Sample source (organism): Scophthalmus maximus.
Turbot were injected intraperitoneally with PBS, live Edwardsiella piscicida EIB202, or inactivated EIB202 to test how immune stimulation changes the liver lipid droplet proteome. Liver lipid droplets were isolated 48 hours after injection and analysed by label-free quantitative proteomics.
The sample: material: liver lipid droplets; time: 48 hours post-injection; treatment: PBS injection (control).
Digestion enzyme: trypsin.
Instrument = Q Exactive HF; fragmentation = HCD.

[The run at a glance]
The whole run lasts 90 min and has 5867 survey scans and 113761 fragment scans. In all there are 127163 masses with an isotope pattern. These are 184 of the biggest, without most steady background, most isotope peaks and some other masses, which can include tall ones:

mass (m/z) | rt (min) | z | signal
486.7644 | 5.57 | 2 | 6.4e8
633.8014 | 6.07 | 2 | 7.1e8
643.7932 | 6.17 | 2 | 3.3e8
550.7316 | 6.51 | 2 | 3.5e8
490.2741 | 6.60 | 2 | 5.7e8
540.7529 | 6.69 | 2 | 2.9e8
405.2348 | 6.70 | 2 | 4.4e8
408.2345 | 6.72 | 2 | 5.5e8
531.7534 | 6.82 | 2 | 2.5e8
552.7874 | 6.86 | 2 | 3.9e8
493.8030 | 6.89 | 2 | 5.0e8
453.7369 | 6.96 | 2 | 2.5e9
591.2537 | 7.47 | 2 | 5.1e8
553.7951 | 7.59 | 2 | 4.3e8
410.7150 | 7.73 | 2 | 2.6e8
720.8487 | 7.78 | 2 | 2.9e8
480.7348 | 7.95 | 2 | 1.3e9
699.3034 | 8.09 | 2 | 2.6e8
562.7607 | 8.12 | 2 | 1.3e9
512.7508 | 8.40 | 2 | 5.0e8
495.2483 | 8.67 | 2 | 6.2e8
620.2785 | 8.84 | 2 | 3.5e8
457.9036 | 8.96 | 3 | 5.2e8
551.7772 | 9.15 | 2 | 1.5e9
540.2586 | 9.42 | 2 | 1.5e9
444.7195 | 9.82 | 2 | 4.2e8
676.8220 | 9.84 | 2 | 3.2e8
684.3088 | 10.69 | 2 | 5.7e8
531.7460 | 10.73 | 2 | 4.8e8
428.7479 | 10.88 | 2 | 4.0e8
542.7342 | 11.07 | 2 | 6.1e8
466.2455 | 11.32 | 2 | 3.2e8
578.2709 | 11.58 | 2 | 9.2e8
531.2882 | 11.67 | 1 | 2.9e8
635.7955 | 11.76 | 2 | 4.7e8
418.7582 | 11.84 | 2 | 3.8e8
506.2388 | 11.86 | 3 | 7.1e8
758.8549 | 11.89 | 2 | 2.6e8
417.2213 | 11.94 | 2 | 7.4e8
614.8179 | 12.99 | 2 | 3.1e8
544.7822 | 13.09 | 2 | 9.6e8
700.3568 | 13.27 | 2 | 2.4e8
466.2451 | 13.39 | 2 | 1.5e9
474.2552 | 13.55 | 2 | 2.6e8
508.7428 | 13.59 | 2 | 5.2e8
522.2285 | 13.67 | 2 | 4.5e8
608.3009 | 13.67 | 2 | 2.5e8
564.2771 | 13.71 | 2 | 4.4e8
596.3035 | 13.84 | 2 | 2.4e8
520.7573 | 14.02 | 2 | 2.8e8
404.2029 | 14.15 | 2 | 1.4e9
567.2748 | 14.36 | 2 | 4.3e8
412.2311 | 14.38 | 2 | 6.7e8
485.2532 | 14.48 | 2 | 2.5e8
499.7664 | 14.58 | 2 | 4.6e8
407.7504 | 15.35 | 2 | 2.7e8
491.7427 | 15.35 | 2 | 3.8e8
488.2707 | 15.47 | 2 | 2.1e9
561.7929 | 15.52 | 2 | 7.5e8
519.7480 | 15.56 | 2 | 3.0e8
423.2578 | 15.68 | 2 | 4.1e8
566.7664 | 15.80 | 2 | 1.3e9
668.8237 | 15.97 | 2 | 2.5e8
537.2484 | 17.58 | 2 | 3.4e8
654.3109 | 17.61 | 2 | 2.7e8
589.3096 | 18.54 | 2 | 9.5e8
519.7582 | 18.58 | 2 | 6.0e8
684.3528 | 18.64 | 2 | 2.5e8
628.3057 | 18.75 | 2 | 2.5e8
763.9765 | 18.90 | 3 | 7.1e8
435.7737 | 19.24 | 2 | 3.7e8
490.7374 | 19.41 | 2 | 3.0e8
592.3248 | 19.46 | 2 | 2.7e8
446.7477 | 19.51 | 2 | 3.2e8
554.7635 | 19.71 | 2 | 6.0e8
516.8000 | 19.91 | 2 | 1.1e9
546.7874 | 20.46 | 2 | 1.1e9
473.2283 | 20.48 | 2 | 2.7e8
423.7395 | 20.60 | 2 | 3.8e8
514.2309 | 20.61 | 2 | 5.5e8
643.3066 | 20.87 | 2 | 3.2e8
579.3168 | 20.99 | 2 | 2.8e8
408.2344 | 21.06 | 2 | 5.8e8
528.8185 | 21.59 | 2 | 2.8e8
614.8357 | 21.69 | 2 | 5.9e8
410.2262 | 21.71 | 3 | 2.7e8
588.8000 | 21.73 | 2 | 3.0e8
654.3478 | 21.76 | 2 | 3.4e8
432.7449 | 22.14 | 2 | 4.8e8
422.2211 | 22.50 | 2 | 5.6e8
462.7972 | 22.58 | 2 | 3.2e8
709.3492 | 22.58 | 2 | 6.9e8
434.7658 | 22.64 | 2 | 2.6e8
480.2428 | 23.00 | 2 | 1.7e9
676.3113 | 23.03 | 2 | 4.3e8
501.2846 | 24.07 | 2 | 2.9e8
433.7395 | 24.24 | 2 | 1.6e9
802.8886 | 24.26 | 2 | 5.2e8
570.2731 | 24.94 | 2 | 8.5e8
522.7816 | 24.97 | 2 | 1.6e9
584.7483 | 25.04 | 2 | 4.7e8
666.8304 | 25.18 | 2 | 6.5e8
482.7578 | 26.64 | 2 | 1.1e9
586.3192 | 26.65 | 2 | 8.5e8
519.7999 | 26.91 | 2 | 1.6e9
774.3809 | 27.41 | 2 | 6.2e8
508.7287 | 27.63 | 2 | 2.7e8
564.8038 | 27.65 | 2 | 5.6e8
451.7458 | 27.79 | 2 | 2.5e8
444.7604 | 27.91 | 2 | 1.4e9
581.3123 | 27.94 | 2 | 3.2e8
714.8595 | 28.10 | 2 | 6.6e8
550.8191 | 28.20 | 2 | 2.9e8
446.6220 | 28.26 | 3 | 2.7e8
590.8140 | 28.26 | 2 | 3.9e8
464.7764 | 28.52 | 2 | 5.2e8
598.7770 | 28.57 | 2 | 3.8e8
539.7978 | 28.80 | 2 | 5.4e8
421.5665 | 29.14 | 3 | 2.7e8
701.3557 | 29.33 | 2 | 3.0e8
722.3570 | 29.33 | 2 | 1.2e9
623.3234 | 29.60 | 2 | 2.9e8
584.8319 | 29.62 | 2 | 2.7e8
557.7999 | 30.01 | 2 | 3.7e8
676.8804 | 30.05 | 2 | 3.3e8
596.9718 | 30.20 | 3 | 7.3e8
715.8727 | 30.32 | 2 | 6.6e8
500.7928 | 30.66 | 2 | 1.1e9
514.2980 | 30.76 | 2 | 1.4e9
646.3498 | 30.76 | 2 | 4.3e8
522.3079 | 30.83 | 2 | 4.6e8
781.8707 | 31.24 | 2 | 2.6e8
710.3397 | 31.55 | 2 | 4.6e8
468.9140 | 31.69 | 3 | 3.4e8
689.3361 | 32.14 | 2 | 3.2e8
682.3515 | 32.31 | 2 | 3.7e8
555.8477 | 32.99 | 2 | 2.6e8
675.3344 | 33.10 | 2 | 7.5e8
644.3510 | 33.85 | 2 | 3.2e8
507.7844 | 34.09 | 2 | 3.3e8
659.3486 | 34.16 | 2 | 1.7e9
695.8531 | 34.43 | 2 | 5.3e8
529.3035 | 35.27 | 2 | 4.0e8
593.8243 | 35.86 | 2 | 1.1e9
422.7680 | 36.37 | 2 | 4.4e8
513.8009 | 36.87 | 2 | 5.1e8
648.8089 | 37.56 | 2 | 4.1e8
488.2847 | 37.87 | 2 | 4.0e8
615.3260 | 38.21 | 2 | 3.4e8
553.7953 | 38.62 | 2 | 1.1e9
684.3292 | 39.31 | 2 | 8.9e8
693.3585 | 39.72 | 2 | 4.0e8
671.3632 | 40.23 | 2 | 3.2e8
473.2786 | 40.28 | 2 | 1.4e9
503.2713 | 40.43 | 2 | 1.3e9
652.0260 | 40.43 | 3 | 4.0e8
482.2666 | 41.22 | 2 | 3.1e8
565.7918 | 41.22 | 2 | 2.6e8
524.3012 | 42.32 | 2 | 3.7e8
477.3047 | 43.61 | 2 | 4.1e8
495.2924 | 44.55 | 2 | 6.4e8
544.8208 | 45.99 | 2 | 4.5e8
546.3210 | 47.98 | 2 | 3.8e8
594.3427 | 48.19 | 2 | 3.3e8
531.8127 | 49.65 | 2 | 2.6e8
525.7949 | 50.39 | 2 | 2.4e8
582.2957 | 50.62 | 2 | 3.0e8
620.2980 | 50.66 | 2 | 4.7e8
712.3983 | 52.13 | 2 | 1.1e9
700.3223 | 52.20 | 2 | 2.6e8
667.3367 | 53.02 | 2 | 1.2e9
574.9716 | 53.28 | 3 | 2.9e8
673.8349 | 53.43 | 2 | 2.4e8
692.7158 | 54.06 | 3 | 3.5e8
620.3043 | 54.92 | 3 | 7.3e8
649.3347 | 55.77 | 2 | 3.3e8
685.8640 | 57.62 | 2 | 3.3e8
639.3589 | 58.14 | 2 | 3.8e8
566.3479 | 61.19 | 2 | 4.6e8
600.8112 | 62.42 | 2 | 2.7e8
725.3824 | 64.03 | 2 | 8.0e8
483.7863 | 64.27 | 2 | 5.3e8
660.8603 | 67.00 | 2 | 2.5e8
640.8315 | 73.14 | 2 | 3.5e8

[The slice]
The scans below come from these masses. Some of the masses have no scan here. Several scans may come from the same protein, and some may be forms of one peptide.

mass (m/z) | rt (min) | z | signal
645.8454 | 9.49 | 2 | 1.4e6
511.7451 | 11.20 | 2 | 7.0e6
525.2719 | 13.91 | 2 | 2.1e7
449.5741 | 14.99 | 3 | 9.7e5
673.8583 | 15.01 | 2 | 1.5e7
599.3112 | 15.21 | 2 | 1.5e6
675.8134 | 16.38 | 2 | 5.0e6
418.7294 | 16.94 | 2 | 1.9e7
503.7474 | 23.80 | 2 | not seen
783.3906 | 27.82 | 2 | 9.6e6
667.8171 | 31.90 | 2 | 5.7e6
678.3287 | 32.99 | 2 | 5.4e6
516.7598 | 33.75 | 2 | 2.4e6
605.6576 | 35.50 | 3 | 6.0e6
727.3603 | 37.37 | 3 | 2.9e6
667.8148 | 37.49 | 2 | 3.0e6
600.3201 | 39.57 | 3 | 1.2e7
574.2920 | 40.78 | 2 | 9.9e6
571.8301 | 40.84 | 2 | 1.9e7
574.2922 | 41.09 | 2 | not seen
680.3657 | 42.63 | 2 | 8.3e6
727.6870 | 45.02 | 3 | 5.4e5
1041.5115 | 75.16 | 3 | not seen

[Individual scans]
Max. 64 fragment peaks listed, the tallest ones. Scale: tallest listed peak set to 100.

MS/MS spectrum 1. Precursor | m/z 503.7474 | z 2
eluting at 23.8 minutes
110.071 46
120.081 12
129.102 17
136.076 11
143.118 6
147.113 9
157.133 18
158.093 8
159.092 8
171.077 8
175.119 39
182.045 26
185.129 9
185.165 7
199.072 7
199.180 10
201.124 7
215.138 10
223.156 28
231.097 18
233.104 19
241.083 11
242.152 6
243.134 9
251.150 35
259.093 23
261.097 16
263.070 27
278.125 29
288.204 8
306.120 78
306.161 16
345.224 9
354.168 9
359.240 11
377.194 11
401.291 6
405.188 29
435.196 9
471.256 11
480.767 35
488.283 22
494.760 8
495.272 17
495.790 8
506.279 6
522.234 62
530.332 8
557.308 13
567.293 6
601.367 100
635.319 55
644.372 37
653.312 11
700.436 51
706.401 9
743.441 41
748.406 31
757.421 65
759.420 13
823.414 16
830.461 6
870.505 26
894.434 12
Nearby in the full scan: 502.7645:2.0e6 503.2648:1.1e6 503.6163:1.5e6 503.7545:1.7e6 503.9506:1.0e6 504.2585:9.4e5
Matched peaks: {"175.119": "y1 +R", "306.161": "y2 +M", "435.196": "y3 +E", "522.234": "y4 +S", "635.319": "y5 +L", "748.406": "y6 +I", "259.093": "b2 +EE", "158.093": "y1-NH3", "241.083": "b2-H2O", "354.168": "b3-H2O", "231.097": "a2"}
Peptide matches:
  EEILSEMR | 99%
Likely interfering peptide: IAGLM[Oxidation]AM[Oxidation]IR (2+), giving b2 185.129, b3 242.152, y2 288.204, y4 506.279, y5 653.312, y7 823.414

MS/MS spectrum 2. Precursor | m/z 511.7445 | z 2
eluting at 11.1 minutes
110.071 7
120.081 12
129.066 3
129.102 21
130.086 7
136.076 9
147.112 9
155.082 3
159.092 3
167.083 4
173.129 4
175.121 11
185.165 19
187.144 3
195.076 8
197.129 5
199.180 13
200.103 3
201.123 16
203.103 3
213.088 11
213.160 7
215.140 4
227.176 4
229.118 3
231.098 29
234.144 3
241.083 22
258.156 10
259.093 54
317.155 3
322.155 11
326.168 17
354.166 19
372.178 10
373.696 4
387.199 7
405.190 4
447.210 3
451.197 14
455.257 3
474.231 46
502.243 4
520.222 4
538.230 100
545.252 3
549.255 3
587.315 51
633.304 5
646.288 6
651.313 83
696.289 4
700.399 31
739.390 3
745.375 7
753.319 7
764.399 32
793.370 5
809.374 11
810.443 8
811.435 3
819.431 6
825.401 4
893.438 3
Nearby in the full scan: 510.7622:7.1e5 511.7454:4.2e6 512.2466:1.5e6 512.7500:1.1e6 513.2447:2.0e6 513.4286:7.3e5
Compared with scan 1, the neutral mass is about 15.99 Da heavier. Shared peaks include scan 1's b2 and y1. Shifted by that mass: scan 1's y2 to 322.155, y3 to 451.197, y4 to 538.230, y5 to 651.313, y6 to 764.399.
Matched peaks: {"175.121": "y1 +R", "322.155": "y2 +M[Oxidation]", "451.197": "y3 +E", "538.230": "y4 +S", "651.313": "y5 +L", "764.399": "y6 +I", "893.438": "y7 +E", "259.093": "b2 +EE", "372.178": "b3 +I", "258.156": "y2-CH4SO", "387.199": "y3-CH4SO", "474.231": "y4-CH4SO", "520.222": "y4-H2O", "587.315": "y5-CH4SO", "633.304": "y5-H2O", "317.155": "y5-H2O++", "700.399": "y6-CH4SO", "373.696": "y6-H2O++", "241.083": "b2-H2O", "354.166": "b3-H2O", "231.098": "a2", "173.129": "int LS-CO", "199.180": "int IL-CO", "201.123": "int LS", "227.176": "int IL"}
Peptide matches:
  EEILSEM[Oxidation]R | 99%

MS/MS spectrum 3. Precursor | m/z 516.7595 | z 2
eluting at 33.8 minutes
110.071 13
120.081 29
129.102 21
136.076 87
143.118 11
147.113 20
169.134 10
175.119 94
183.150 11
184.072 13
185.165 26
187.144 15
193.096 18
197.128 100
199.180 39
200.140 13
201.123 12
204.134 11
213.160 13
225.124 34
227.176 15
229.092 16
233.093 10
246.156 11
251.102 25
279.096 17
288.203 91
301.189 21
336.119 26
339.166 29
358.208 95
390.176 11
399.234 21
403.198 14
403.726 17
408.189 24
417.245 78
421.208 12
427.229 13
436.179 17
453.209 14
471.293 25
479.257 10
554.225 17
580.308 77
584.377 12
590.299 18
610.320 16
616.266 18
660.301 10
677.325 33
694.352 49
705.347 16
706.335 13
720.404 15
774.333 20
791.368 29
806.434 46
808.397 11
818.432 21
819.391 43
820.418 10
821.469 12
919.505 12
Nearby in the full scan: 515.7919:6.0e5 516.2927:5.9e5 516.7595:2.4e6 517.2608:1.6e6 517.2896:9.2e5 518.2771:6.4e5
Matched peaks: {"175.119": "y1 +R", "288.203": "y2 +I", "417.245": "y3 +E", "580.308": "y4 +Y", "694.352": "y5 +N", "808.397": "y6 +N", "225.124": "b2 +[Gln->pyro-Glu]-QL", "339.166": "b3 +N", "453.209": "b4 +N", "616.266": "b5 +Y", "399.234": "y3-H2O", "677.325": "y5-NH3", "791.368": "y6-NH3", "436.179": "b4-NH3", "197.128": "a2", "229.092": "int NN", "136.076": "immonium Y"}
Peptide matches:
  [Gln->pyro-Glu]-QLNNYEIR | 99%

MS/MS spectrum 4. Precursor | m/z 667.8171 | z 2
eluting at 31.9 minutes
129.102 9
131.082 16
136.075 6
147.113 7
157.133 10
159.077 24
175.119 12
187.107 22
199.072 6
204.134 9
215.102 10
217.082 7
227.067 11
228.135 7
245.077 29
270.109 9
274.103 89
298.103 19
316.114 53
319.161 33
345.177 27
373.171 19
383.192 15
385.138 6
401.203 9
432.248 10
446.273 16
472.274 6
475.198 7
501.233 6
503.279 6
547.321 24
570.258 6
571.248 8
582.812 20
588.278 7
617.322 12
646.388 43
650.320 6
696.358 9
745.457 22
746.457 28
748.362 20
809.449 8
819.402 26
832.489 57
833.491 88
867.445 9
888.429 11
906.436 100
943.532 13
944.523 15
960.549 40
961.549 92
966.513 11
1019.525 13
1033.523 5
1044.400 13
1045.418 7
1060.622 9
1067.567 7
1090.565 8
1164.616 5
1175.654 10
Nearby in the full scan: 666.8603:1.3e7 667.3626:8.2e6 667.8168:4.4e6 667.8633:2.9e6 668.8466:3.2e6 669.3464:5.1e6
Matched peaks: {"147.113": "y1 +K", "204.134": "y2 +G", "319.161": "y3 +N[Deamidated]", "432.248": "y4 +L", "503.279": "y5 +A", "617.322": "y6 +N", "748.362": "y7 +M", "819.402": "y8 +A", "906.436": "y9 +S", "1019.525": "y10 +I", "1090.565": "y11 +A", "245.077": "b2 +ED", "316.114": "b3 +A", "129.102": "y1-H2O", "187.107": "y2-NH3", "888.429": "y9-H2O", "227.067": "b2-H2O", "298.103": "b3-H2O", "217.082": "a2"}
Peptide matches:
  EDAISAMNALN[Deamidated]GK | 98%

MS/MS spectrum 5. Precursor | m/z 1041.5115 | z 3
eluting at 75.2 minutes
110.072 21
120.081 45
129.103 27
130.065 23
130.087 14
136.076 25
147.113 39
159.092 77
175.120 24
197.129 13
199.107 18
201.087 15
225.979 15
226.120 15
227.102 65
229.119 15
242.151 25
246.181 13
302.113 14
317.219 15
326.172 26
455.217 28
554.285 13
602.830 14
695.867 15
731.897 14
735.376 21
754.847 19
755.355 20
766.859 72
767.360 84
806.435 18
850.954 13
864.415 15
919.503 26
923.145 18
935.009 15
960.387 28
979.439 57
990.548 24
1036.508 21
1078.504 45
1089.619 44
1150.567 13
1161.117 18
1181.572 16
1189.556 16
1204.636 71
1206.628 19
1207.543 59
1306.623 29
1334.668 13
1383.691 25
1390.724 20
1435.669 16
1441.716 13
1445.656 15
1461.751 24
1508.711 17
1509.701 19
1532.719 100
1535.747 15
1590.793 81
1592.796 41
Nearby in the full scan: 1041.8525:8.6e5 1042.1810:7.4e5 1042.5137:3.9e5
Matched peaks: {"147.113": "y1 +K", "246.181": "y2 +V", "317.219": "y3 +A", "735.376": "y7", "864.415": "y8 +E", "979.439": "y9 +D", "1078.504": "y10 +V", "1207.543": "y11 +E", "1306.623": "y12 +V", "1435.669": "y13 +E", "1532.719": "y14 +P", "766.859": "y14++", "242.151": "b2 +IQ", "806.435": "b7", "919.503": "b8 +I", "990.548": "b9 +A", "1089.619": "b10 +V", "1204.636": "b11 +D", "602.830": "b11++", "1390.724": "b12 +W", "695.867": "b12++", "1461.751": "b13 +A", "1590.793": "b14 +E", "129.103": "y1-H2O", "130.087": "y1-NH3", "1189.556": "y11-H2O", "199.107": "int EP-CO", "201.087": "int AE", "227.102": "int EP", "229.119": "int EV", "302.113": "int DW", "326.172": "int PEV", "455.217": "int EPEV", "554.285": "int PEVEV", "110.072": "immonium H", "159.092": "immonium W", "767.360": "y14++ M+1"}
Peptide matches:
  IQLWGHAIAVDWAEPEVEVDEDTMAAVK | 99%

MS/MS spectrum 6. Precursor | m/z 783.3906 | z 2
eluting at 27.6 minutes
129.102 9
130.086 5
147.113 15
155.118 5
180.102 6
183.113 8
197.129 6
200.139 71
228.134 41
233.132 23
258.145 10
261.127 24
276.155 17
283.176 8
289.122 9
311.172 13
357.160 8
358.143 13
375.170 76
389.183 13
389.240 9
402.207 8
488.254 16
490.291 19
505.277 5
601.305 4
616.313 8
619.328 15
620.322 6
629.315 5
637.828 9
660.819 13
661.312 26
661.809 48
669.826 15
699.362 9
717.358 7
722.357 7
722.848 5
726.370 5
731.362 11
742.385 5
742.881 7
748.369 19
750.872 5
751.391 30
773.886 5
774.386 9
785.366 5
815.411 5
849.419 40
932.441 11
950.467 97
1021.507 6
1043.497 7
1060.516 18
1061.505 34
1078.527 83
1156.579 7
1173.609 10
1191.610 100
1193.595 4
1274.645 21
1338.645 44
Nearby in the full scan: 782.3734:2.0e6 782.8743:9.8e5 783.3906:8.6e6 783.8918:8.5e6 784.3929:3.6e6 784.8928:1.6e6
Matched peaks: {"147.113": "y1 +K", "276.155": "y2 +E", "389.240": "y3 +I", "490.291": "y4 +T", "619.328": "y5 +E", "748.369": "y6 +E", "849.419": "y7 +T", "950.467": "y8 +T", "1078.527": "y9 +Q", "1191.610": "y10 +L", "1338.645": "y11 +M[Oxidation]", "669.826": "y11++", "726.370": "y12++ +L", "228.134": "b2 +NL", "375.170": "b3 +M[Oxidation]", "488.254": "b4 +L", "616.313": "b5 +Q", "717.358": "b6 +T", "129.102": "y1-H2O", "130.086": "y1-NH3", "258.145": "y2-H2O", "1060.516": "y9-H2O", "1061.505": "y9-NH3", "1173.609": "y10-H2O", "1274.645": "y11-CH4SO", "637.828": "y11-CH4SO++", "660.819": "y11-H2O++", "661.312": "y11-NH3++", "311.172": "b3-CH4SO", "357.160": "b3-H2O", "358.143": "b3-NH3", "200.139": "a2", "751.391": "prec-CH4SO++", "774.386": "prec-H2O++", "233.132": "int LM[Oxidation]-CO", "261.127": "int LM[Oxidation]", "389.183": "int M[Oxidation]LQ"}
Peptide matches:
  NLM[Oxidation]LQTTEETIEK | 99%

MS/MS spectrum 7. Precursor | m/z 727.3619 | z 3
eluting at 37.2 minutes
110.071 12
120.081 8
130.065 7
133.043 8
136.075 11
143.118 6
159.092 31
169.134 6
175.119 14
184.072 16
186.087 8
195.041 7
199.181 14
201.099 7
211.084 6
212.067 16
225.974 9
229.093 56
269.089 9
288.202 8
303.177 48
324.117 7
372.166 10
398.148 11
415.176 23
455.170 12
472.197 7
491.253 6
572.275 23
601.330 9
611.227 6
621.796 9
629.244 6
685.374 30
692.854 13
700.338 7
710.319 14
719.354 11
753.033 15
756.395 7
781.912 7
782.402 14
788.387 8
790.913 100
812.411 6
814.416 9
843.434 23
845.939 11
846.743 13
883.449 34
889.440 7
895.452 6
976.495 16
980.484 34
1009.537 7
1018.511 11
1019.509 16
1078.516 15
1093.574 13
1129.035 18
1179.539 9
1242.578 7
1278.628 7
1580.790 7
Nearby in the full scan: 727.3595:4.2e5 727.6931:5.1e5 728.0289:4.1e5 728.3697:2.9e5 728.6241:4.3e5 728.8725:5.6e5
Matched peaks: {"175.119": "y1 +R", "303.177": "y2 +Q", "572.275": "y5 +GPD", "685.374": "y6 +I", "756.395": "y7 +A", "843.434": "y8 +S", "980.484": "y9 +H", "1093.574": "y10 +L", "692.854": "y12++ +YQ", "1580.790": "y14 +PV", "790.913": "y14++", "883.449": "y16++ +GQ", "976.495": "y17++ +W", "229.093": "b2 +NN", "415.176": "b3 +W", "472.197": "b4 +G", "781.912": "y14-H2O++", "782.402": "y14-NH3++", "845.939": "y15-H2O++", "211.084": "b2-H2O", "212.067": "b2-NH3", "398.148": "b3-NH3", "455.170": "b4-NH3", "201.099": "a2", "186.087": "int GQ", "372.166": "int WGQ", "110.071": "immonium H", "136.075": "immonium Y", "159.092": "immonium W"}
Peptide matches:
  NNWGQPVYQLHSAIGPDQR | 99%

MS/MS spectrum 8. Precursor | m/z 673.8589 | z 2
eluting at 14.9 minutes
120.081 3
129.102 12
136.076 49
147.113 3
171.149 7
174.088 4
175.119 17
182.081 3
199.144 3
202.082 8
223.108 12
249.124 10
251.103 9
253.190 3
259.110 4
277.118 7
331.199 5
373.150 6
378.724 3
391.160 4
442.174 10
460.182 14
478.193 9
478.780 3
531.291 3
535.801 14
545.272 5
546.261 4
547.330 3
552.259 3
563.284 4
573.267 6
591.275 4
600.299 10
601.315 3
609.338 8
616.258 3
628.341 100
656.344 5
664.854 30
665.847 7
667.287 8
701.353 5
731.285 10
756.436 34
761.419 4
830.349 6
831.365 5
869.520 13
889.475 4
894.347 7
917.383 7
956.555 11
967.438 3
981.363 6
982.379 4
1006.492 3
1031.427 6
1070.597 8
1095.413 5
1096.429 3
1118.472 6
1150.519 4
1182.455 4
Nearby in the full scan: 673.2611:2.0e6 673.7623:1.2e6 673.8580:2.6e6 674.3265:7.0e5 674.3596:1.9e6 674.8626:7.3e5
Matched peaks: {"175.119": "y1 +R", "531.291": "y5", "628.341": "y6 +P", "756.436": "y7 +K", "378.724": "y7++", "869.520": "y8 +L", "956.555": "y9 +S", "478.780": "y9++", "1070.597": "y10 +N", "535.801": "y10++", "609.338": "y11++ +F", "277.118": "b2 +EF", "391.160": "b3 +N", "478.193": "b4 +S", "591.275": "b5 +L", "259.110": "b2-H2O", "373.150": "b3-H2O", "460.182": "b4-H2O", "573.267": "b5-H2O", "249.124": "a2", "563.284": "a5", "664.854": "prec-H2O++", "174.088": "int NS-CO", "202.082": "int NS", "120.081": "immonium F"}
Peptide matches:
  EFNSLKPGAVER | 99%
Likely interfering peptide: YSNSYDM[Oxidation]FM[Oxidation]R (2+), giving b2 251.103, y4 616.258, y5 731.285, y6 894.347, y9 1182.455

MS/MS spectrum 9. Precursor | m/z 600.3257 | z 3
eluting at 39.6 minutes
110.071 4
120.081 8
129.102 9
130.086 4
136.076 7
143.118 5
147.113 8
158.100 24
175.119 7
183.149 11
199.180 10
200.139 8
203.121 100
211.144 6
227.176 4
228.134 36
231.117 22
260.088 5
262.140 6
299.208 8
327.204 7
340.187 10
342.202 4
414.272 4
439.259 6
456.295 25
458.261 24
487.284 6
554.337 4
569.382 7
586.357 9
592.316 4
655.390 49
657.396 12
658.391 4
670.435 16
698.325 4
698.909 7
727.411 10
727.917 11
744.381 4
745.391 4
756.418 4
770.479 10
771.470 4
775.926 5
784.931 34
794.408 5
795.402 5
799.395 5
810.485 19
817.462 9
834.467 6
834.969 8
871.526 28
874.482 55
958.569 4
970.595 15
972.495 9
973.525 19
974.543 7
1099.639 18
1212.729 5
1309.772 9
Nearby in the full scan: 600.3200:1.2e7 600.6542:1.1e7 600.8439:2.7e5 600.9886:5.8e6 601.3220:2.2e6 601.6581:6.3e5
Matched peaks: {"147.113": "y1 +K", "262.140": "y2 +D", "458.261": "y4 +PV", "586.357": "y5 +K", "657.396": "y6 +A", "770.479": "y7 +L", "871.526": "y8 +T", "970.595": "y9 +V", "1099.639": "y10 +E", "1212.729": "y11 +I", "1309.772": "y12 +P", "655.390": "y12++", "698.909": "y13++ +S", "727.411": "y14++ +G", "784.931": "y15++ +D", "834.467": "y16++ +V", "231.117": "b2 +MV", "129.102": "y1-H2O", "130.086": "y1-NH3", "775.926": "y15-H2O++", "203.121": "a2", "183.149": "int PI-CO", "200.139": "int AK", "211.144": "int PI", "260.088": "int DGS", "340.187": "int PIE", "342.202": "int IEV", "414.272": "int TLAK", "439.259": "int PIEV", "727.917": "y14++ M+1", "834.969": "y16++ M+1"}
Peptide matches:
  MVDGSPIEVTLAKPVDK | 99%

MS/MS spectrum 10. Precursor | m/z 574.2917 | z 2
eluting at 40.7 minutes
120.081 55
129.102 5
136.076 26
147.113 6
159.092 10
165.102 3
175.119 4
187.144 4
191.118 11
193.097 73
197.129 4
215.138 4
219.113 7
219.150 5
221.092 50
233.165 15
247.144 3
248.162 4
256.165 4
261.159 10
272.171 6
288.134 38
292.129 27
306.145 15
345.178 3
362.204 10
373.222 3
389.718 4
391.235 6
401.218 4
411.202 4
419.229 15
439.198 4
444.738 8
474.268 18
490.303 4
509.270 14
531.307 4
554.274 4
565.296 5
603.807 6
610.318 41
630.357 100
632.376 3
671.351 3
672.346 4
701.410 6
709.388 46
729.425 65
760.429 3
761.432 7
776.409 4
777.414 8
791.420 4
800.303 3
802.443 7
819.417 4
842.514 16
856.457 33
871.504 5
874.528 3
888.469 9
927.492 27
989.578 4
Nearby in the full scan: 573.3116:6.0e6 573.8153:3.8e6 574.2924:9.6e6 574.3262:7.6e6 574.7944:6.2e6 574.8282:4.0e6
Matched peaks: {"147.113": "y1 +K", "248.162": "y2 +T", "362.204": "y3 +N", "509.270": "y4 +F", "610.318": "y5 +T", "709.388": "y6 +V", "856.457": "y7 +F", "927.492": "y8 +A", "221.092": "b2 +GY", "292.129": "b3 +A", "439.198": "b4 +F", "129.102": "y1-H2O", "345.178": "y3-NH3", "193.097": "a2", "411.202": "a4", "191.118": "int AF-CO", "219.113": "int AF", "219.150": "int FV-CO", "247.144": "int FV", "120.081": "immonium F", "136.076": "immonium Y"}
Peptide matches:
  GYAFVTFNTK | 99%
Likely interfering peptide: GTFLVGVTTPR (2+), giving y1 175.119, y2 272.171, b3 306.145, y3 373.222, b4 419.229, y4 474.268, y6 630.357, y7 729.425, y8 842.514, y9 989.578

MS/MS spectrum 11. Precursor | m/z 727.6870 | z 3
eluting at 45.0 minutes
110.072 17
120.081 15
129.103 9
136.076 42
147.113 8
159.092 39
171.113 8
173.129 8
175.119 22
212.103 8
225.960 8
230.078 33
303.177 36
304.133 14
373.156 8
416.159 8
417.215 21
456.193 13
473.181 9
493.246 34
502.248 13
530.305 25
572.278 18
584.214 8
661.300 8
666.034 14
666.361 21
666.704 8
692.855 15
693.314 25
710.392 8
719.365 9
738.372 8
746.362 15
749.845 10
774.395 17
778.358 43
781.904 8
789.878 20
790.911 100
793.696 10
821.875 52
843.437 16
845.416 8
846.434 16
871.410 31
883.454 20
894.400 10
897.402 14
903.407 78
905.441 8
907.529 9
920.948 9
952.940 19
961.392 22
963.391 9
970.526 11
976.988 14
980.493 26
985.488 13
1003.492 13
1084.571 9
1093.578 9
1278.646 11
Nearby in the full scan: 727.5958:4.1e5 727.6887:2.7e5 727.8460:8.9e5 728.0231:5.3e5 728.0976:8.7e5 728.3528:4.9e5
Relative to scan 7, the neutral mass is about 0.98 Da heavier. The peaks in common include that scan's y2, y5, y8, y9, y10, y12++, y14++ and y16++. Shifted by that mass: scan 7's b3 to 416.159, b4 to 473.181.
Matched peaks: {"175.119": "y1 +R", "303.177": "y2 +Q", "572.278": "y5 +GPD", "843.437": "y8 +SAI", "980.493": "y9 +H", "1093.578": "y10 +L", "692.855": "y12++ +YQ", "790.911": "y14++ +PV", "883.454": "y16++ +GQ", "230.078": "b2 +NN[Deamidated]", "416.159": "b3 +W", "473.181": "b4 +G", "781.904": "y14-H2O++", "846.434": "y15-NH3++", "584.214": "b5-NH3", "661.300": "b11-NH3++", "110.072": "immonium H", "136.076": "immonium Y", "159.092": "immonium W"}
Peptide matches:
  NN[Deamidated]WGQPVYQLHSAIGPDQR | 55%
  N[Deamidated]NWGQPVYQLHSAIGPDQR | 40%
The peaks do not settle the modification site.

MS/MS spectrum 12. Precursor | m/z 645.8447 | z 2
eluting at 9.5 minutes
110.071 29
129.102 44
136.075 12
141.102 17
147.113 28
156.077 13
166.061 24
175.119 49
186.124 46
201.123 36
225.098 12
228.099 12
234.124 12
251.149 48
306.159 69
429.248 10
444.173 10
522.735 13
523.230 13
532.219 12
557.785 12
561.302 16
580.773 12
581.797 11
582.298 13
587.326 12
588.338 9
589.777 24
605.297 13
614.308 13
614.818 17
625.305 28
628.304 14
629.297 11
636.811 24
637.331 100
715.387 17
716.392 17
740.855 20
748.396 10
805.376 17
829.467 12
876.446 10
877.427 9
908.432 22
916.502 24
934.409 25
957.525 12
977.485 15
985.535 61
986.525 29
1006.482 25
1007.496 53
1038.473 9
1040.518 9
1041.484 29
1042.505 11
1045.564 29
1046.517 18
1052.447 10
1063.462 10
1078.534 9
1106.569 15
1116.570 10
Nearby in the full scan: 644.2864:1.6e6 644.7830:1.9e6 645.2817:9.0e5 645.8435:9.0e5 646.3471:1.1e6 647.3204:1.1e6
Relative to scan 1, the neutral mass is about 284.19 Da heavier. The peaks in common include that scan's y1, y2 and y6.
Matched peaks: {"175.119": "y1 +R", "306.159": "y2 +M", "748.396": "y6", "1006.482": "y8 +EE", "581.797": "y9++ +R", "985.535": "b8", "1116.570": "b9 +M", "637.331": "prec-NH3++", "582.298": "y9++ M+1"}
Peptide matches:
  KREEILSEMR | 98%

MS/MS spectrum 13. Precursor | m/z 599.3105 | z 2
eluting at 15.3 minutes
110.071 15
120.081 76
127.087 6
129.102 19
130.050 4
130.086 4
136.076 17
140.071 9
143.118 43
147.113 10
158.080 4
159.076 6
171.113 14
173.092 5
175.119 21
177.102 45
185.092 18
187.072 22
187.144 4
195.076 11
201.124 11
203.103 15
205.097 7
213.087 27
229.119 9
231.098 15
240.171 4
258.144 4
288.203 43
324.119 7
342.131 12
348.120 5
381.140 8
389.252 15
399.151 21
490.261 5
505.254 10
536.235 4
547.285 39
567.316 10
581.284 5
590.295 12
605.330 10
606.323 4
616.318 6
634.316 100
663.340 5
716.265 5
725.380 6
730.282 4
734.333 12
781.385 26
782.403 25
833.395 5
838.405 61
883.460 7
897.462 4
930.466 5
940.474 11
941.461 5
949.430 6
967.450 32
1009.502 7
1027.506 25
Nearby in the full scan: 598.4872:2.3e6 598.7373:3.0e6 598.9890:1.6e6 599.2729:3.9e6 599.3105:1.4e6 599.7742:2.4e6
Matched peaks: {"147.113": "y1 +K", "567.316": "y5", "725.380": "y7 +GT", "782.403": "y8 +G", "883.460": "y9 +T", "940.474": "y10 +G", "1027.506": "y11 +S", "171.113": "b2 +GI", "258.144": "b3 +S", "129.102": "y1-H2O", "130.086": "y1-NH3", "1009.502": "y11-H2O", "505.254": "y11-H2O++", "143.118": "a2", "136.076": "immonium Y"}
Peptide matches:
  GISGTGGTSYGLK | 99%
Likely interfering peptide: ETEGFSGSDLR (2+), giving y1 175.119, b2 231.098, y2 288.203, y4 490.261, y5 547.285, y6 634.316, y7 781.385, y8 838.405, y9 967.450

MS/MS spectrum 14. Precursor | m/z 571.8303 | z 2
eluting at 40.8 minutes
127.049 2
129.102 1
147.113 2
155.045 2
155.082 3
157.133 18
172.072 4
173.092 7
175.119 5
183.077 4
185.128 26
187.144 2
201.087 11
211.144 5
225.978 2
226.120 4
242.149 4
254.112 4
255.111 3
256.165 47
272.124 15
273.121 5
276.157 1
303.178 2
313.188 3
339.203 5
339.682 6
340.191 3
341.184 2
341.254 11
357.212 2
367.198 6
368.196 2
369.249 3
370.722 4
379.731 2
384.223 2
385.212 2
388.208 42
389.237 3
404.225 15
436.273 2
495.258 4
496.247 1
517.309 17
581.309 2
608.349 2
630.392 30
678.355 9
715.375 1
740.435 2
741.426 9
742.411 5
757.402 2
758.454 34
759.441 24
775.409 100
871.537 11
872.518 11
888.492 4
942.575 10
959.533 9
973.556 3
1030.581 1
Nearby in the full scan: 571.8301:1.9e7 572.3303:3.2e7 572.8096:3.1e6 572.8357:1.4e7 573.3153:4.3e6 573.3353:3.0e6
Matched peaks: {"175.119": "y1 +R", "303.178": "y2 +Q", "404.225": "y3 +T", "517.309": "y4 +L", "630.392": "y5 +L", "758.454": "y6 +Q", "379.731": "y6++", "871.537": "y7 +L", "436.273": "y7++", "942.575": "y8 +A", "201.087": "b2 +EA", "272.124": "b3 +A", "385.212": "b4 +L", "740.435": "y6-H2O", "741.426": "y6-NH3", "370.722": "y6-H2O++", "183.077": "b2-H2O", "254.112": "b3-H2O", "367.198": "b4-H2O", "495.258": "b5-H2O", "173.092": "a2", "357.212": "a4", "313.188": "int ALQ", "384.223": "int AALQ"}
Peptide matches:
  EAALQLLTQR | 99%
Likely interfering peptide: LAAIPPAFSTR (2+), giving b2 185.128, b3 256.165, b4 369.249, y6 678.355, y7 775.409, y8 888.492, y9 959.533

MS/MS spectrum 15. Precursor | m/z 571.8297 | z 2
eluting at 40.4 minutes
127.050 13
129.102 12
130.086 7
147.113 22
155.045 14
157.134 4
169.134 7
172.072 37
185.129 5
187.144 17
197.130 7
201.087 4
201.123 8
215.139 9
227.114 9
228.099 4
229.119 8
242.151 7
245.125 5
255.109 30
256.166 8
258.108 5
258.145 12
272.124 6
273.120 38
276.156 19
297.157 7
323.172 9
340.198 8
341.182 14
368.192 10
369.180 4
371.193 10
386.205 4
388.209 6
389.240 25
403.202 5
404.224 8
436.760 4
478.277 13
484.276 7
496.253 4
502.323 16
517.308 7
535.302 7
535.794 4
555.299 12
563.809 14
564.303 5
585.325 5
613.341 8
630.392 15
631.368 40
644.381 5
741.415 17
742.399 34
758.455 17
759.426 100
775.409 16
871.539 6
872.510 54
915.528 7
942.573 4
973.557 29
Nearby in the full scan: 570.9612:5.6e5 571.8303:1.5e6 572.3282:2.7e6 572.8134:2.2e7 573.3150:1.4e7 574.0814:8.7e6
The same precursor as scan 14 and at about the same time. The peaks in common include that scan's b2, b3, y3, y4, y5, y6, y7 and y8.
Matched peaks: {"404.224": "y3 +TQR", "517.308": "y4 +L", "630.392": "y5 +L", "758.455": "y6 +Q", "871.539": "y7 +L", "942.573": "y8 +A", "201.087": "b2 +EA", "272.124": "b3 +A"}
Peptide matches:
  EAALQLLTQR | 90%
Likely interfering peptide: GNTLQEILEK (2+), giving y1 147.113, b2 172.072, b3 273.120, y2 276.156, b4 386.205, y3 389.240, y4 502.323, y5 631.368, y6 759.426, y7 872.510, y8 973.557

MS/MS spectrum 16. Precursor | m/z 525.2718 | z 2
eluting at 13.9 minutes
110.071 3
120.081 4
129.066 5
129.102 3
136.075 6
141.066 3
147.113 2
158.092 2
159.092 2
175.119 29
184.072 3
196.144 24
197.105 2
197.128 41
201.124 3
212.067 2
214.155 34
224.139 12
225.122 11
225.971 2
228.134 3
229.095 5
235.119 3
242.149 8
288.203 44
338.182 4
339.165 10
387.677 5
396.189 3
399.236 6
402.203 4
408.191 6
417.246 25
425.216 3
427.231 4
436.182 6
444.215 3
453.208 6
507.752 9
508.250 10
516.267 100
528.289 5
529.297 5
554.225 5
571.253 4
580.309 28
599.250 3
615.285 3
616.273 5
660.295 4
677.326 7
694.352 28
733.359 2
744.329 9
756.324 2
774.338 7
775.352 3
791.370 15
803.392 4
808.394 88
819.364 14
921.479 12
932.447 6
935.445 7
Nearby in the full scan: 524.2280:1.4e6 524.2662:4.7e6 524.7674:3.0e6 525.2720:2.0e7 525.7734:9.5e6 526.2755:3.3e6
Compared with scan 3, the neutral mass is about 17.02 Da heavier. The peaks in common include scan 3's y1, y2, y3, y4, y5 and y6. Moved by the same mass: scan 3's b2 to 242.149.
Matched peaks: {"175.119": "y1 +R", "288.203": "y2 +I", "417.246": "y3 +E", "580.309": "y4 +Y", "694.352": "y5 +N", "808.394": "y6 +N", "921.479": "y7 +L", "242.149": "b2 +QL", "158.092": "y1-NH3", "399.236": "y3-H2O", "677.326": "y5-NH3", "791.370": "y6-NH3", "396.189": "y6-NH3++", "224.139": "b2-H2O", "225.122": "b2-NH3", "338.182": "b3-H2O", "339.165": "b3-NH3", "453.208": "b4-NH3", "615.285": "b5-H2O", "616.273": "b5-NH3", "744.329": "b6-H2O", "214.155": "a2", "516.267": "prec-H2O++", "228.134": "int LN", "229.095": "int NN", "136.075": "immonium Y"}
Peptide matches:
  QLNNYEIR | 99%

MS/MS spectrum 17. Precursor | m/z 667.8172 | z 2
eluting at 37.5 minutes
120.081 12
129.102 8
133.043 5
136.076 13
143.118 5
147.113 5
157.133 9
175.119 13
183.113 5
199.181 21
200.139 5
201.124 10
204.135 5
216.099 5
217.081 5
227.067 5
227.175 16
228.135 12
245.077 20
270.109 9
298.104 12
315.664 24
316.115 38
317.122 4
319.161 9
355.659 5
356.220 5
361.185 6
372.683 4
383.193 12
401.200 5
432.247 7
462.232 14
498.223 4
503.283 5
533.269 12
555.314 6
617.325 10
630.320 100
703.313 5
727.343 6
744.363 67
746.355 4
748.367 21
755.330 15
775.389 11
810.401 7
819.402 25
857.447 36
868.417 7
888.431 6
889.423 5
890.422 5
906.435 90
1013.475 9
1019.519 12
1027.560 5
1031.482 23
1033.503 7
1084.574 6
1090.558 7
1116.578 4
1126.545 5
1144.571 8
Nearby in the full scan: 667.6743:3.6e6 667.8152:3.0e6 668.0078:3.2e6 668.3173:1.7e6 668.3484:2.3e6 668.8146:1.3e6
The same precursor as scan 4, but 6 min later. Shared peaks include that scan's y4, y5, y6, y7, y8, y9, y10 and y11.
Matched peaks: {"147.113": "y1 +K", "204.135": "y2 +G", "319.161": "y3 +N[Deamidated]", "432.247": "y4 +L", "503.283": "y5 +A", "617.325": "y6 +N", "748.367": "y7 +M", "819.402": "y8 +A", "906.435": "y9 +S", "1019.519": "y10 +I", "1090.558": "y11 +A", "245.077": "b2 +ED", "316.115": "b3 +A", "129.102": "y1-H2O", "888.431": "y9-H2O", "227.067": "b2-H2O", "298.104": "b3-H2O", "498.223": "b5-H2O", "217.081": "a2"}
Peptide matches:
  EDAISAMNALN[Deamidated]GK | 98%

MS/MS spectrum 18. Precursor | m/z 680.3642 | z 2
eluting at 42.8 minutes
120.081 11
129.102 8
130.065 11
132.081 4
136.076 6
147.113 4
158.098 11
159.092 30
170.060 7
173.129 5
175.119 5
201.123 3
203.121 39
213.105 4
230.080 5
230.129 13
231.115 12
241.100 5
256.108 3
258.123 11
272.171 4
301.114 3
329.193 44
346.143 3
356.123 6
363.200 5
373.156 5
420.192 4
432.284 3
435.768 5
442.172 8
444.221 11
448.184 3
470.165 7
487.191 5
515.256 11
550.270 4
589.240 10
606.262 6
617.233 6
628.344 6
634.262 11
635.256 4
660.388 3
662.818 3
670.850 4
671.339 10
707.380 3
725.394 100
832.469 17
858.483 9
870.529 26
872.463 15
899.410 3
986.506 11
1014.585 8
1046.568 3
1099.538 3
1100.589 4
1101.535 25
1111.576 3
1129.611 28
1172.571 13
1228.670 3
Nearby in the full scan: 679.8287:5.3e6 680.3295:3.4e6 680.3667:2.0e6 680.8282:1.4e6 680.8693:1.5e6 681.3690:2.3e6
Compared with scan 9, the neutral mass is about 439.24 Da lighter. The peaks in common include scan 9's b2 and y1. Moved by the same mass, divided by the ion's charge: scan 9's y8 to 432.284 (y4 here), y10 to 660.388 (y6 here), y12 to 870.529 (y8 here), y12++ to 435.768 (y8++ here).
Matched peaks: {"147.113": "y1 +K", "432.284": "y4 +TLA", "660.388": "y6 +EV", "870.529": "y8 +PI", "435.768": "y8++", "1014.585": "y10 +GS", "1129.611": "y11 +D", "1228.670": "y12 +V", "231.115": "b2 +MV", "346.143": "b3 +D", "129.102": "y1-H2O", "201.123": "y2-NH3", "213.105": "b2-H2O", "203.121": "a2"}
Peptide matches:
  MVDGSPIEVTLAK | 99%

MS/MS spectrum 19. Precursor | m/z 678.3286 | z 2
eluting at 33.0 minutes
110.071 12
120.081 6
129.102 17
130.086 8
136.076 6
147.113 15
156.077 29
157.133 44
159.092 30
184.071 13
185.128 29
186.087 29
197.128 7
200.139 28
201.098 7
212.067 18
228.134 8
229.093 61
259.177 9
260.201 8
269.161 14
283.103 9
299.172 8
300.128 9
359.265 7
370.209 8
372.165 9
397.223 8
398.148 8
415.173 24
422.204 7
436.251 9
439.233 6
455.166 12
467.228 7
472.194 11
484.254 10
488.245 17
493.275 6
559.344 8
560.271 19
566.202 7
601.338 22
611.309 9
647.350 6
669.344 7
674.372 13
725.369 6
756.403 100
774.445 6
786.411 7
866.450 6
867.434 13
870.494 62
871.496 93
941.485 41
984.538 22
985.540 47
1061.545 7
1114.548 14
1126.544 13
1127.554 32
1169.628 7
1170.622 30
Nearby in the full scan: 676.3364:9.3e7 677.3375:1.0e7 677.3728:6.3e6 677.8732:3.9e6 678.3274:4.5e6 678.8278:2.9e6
Against scan 7, this peptide measures about 824.42 Da lighter. The peaks in common include that scan's b2, b3 and b4. Moved by the same mass: scan 7's y10 to 269.161 (y2 here).
Matched peaks: {"156.077": "y1 +H", "269.161": "y2 +L", "397.223": "y3 +Q", "756.403": "y6 +PVY", "941.485": "y8 +GQ", "1127.554": "y9 +W", "229.093": "b2 +NN", "415.173": "b3 +W", "472.194": "b4 +G", "867.434": "y7-NH3", "212.067": "b2-NH3", "398.148": "b3-NH3", "455.166": "b4-NH3", "201.098": "a2", "372.165": "int WGQ", "601.338": "int PVYQL", "110.071": "immonium H", "136.076": "immonium Y", "159.092": "immonium W"}
Peptide matches:
  NNWGQPVYQLH | 99%

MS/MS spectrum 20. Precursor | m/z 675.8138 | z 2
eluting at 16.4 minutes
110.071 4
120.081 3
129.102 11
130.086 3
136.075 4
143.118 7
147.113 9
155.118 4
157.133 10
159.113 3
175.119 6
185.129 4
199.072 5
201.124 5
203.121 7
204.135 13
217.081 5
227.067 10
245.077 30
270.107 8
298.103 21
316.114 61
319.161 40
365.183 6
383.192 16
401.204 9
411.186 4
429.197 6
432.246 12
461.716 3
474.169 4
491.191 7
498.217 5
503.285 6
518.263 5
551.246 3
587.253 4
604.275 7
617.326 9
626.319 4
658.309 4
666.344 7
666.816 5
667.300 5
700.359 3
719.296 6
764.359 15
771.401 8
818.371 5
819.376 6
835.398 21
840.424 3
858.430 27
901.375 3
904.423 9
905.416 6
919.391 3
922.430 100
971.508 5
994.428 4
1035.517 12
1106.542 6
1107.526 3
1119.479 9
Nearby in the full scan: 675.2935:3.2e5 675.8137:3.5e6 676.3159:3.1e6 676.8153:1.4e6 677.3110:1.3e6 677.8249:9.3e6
Compared with scan 17, this peptide measures about 15.99 Da heavier. The peaks in common include scan 17's b2, b3, y1, y2, y3, y4, y5 and y6. Moved by the same mass: that scan's y7 to 764.359, y8 to 835.398, y9 to 922.430, y10 to 1035.517, y11 to 1106.542.
Matched peaks: {"147.113": "y1 +K", "204.135": "y2 +G", "319.161": "y3 +N[Deamidated]", "432.246": "y4 +L", "503.285": "y5 +A", "617.326": "y6 +N", "764.359": "y7 +M[Oxidation]", "835.398": "y8 +A", "922.430": "y9 +S", "461.716": "y9++", "1035.517": "y10 +I", "518.263": "y10++", "1106.542": "y11 +A", "245.077": "b2 +ED", "316.114": "b3 +A", "429.197": "b4 +I", "919.391": "b9", "129.102": "y1-H2O", "130.086": "y1-NH3", "700.359": "y7-CH4SO", "771.401": "y8-CH4SO", "818.371": "y8-NH3", "858.430": "y9-CH4SO", "904.423": "y9-H2O", "905.416": "y9-NH3", "227.067": "b2-H2O", "298.103": "b3-H2O", "411.186": "b4-H2O", "498.217": "b5-H2O", "901.375": "b9-H2O", "217.081": "a2", "401.204": "a4", "666.816": "prec-H2O++", "667.300": "prec-NH3++", "157.133": "int AI-CO", "185.129": "int AI", "201.124": "int IS"}
Peptide matches:
  EDAISAM[Oxidation]NALN[Deamidated]GK | 99%

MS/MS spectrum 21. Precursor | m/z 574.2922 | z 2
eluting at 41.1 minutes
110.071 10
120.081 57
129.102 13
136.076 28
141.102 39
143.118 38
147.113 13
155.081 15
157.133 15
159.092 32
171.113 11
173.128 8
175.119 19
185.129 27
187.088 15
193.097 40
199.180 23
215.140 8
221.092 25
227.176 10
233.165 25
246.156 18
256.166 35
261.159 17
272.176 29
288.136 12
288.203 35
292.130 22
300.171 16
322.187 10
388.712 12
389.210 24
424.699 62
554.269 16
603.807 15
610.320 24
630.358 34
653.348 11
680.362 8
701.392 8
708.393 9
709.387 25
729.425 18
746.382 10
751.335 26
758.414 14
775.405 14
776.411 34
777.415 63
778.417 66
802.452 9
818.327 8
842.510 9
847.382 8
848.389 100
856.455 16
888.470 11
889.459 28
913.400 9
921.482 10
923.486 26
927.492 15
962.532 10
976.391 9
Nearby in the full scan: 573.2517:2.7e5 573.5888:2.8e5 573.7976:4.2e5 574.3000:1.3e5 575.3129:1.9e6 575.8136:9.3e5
The same precursor as scan 10 and at about the same time. Recurring here: scan 10's b2, b3, y1, y5, y6, y7 and y8.
Matched peaks: {"147.113": "y1 +K", "610.320": "y5", "709.387": "y6 +V", "856.455": "y7 +F", "927.492": "y8 +A", "221.092": "b2 +GY", "292.130": "b3 +A", "129.102": "y1-H2O", "193.097": "a2", "120.081": "immonium F", "136.076": "immonium Y"}
Peptide matches:
  GYAFVTFNTK | 99%

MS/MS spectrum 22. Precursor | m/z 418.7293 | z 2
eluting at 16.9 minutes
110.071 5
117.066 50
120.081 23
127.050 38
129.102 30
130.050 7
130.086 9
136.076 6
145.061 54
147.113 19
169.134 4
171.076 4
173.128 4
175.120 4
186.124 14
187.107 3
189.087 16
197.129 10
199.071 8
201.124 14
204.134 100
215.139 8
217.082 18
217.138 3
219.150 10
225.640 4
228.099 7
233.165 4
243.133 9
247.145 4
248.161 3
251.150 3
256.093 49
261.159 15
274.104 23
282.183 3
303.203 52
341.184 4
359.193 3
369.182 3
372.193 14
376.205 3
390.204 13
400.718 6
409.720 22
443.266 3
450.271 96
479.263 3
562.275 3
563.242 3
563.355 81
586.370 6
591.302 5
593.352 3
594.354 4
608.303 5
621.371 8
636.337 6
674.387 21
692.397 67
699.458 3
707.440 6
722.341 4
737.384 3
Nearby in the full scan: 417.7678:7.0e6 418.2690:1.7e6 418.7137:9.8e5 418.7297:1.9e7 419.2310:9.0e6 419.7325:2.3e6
Matched peaks: {"147.113": "y1 +K", "204.134": "y2 +G", "303.203": "y3 +V", "450.271": "y4 +F", "225.640": "y4++", "563.355": "y5 +I", "282.183": "y5++", "692.397": "y6 +E", "145.061": "b2 +GS", "274.104": "b3 +E", "129.102": "y1-H2O", "130.086": "y1-NH3", "186.124": "y2-H2O", "187.107": "y2-NH3", "674.387": "y6-H2O", "127.050": "b2-H2O", "256.093": "b3-H2O", "117.066": "a2", "409.720": "prec-H2O++", "189.087": "int SE-CO", "199.071": "int SE-H2O", "215.139": "int EI-CO", "217.082": "int SE", "219.150": "int FV-CO", "233.165": "int IF-CO", "243.133": "int EI", "247.145": "int FV", "261.159": "int IF", "372.193": "int EIF-H2O", "390.204": "int EIF", "120.081": "immonium F"}
Peptide matches:
  GSEIFVGK | 99%

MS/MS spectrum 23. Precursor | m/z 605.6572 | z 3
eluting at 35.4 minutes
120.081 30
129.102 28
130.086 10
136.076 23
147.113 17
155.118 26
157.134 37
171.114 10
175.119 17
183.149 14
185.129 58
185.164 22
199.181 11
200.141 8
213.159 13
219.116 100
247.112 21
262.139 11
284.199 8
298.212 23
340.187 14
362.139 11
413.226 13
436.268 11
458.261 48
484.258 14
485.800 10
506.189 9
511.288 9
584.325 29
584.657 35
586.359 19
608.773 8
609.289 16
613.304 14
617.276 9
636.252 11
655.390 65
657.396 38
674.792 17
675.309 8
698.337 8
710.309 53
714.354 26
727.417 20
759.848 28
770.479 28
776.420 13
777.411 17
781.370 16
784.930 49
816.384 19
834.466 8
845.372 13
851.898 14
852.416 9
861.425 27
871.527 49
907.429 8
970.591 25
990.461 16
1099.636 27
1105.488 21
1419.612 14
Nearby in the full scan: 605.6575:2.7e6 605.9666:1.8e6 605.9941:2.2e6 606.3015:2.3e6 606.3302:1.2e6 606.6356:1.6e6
Compared with scan 9, this peptide measures about 15.99 Da heavier. Recurring here: scan 9's y7, y8, y9, y10, y12++, y14++, y15++ and y16++. Moved by the same mass: that scan's b2 to 247.112.
Matched peaks: {"147.113": "y1 +K", "262.139": "y2 +D", "458.261": "y4 +PV", "586.359": "y5 +K", "657.396": "y6 +A", "770.479": "y7 +L", "871.527": "y8 +T", "436.268": "y8++", "970.591": "y9 +V", "485.800": "y9++", "1099.636": "y10 +E", "655.390": "y12++ +PI", "727.417": "y14++ +GS", "784.930": "y15++ +D", "834.466": "y16++ +V", "247.112": "b2 +M[Oxidation]V", "362.139": "b3 +D", "506.189": "b5 +GS", "845.372": "b8 +PIE", "777.411": "b15++", "129.102": "y1-H2O", "130.086": "y1-NH3", "776.420": "y15-NH3++", "781.370": "b8-CH4SO", "219.116": "a2", "584.325": "prec-CH4SO+++", "200.141": "int AK", "340.187": "int PIE", "584.657": "prec-CH4SO+++ M+1"}
Peptide matches:
  M[Oxidation]VDGSPIEVTLAKPVDK | 99%
Likely interfering peptide: IALVADQDEFTEATHR (3+), giving y1 175.119, b2 185.129, b3 298.212, y3 413.226, y5 613.304, y6 714.354, y7 861.425, y8 990.461, y9 1105.488, y12 1419.612

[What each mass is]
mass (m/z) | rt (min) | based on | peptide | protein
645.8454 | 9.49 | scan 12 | KREEILSEMR | APOBEC1 complementation factor (A0A2U9CNR7)
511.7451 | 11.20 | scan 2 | EEILSEM[Oxidation]R | APOBEC1 complementation factor (A0A2U9CNR7)
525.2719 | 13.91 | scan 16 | QLNNYEIR | APOBEC1 complementation factor (A0A2U9CNR7)
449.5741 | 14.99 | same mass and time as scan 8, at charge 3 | EFNSLKPGAVER | APOBEC1 complementation factor (A0A2U9CNR7)
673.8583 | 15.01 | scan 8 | EFNSLKPGAVER | APOBEC1 complementation factor (A0A2U9CNR7)
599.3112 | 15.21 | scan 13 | GISGTGGTSYGLK | a variant or close relative of APOBEC1 complementation factor (A0A2U9CNR7)
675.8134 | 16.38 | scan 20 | EDAISAM[Oxidation]NALN[Deamidated]GK | APOBEC1 complementation factor (A0A2U9CNR7)
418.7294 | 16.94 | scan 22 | GSEIFVGK | APOBEC1 complementation factor (A0A2U9CNR7)
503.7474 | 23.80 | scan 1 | EEILSEMR | APOBEC1 complementation factor (A0A2U9CNR7)
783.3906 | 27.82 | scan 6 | NLM[Oxidation]LQTTEETIEK | APOBEC1 complementation factor (A0A2U9CNR7)
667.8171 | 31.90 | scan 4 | EDAISAMNALN[Deamidated]GK | APOBEC1 complementation factor (A0A2U9CNR7)
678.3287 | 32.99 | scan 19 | NNWGQPVYQLH | APOBEC1 complementation factor (A0A2U9CNR7)
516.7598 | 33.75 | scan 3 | [Gln->pyro-Glu]-QLNNYEIR | APOBEC1 complementation factor (A0A2U9CNR7)
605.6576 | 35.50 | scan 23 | M[Oxidation]VDGSPIEVTLAKPVDK | APOBEC1 complementation factor (A0A2U9CNR7)
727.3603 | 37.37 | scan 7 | NNWGQPVYQLHSAIGPDQR | APOBEC1 complementation factor (A0A2U9CNR7)
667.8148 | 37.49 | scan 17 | EDAISAMNALN[Deamidated]GK | APOBEC1 complementation factor (A0A2U9CNR7)
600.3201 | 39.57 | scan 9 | MVDGSPIEVTLAKPVDK | APOBEC1 complementation factor (A0A2U9CNR7)
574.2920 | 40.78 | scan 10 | GYAFVTFNTK | APOBEC1 complementation factor (A0A2U9CNR7)
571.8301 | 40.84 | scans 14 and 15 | EAALQLLTQR | APOBEC1 complementation factor (A0A2U9CNR7)
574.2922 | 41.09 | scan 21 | GYAFVTFNTK | APOBEC1 complementation factor (A0A2U9CNR7)
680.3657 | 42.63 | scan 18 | MVDGSPIEVTLAK | APOBEC1 complementation factor (A0A2U9CNR7)
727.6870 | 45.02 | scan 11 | NN[Deamidated]WGQPVYQLHSAIGPDQR (site uncertain) | APOBEC1 complementation factor (A0A2U9CNR7)
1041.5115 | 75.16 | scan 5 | IQLWGHAIAVDWAEPEVEVDEDTMAAVK | APOBEC1 complementation factor (A0A2U9CNR7)

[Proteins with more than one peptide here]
- Scans 1, 2, 3, 4, 5, 6, 7, 8, 9, 10, 11, 12, 13, 14, 15, 16, 17, 18, 19, 20, 21, 22 and 23: 15 peptides of APOBEC1 complementation factor (SMAX5B_007225, A0A2U9CNR7) or of its close relatives.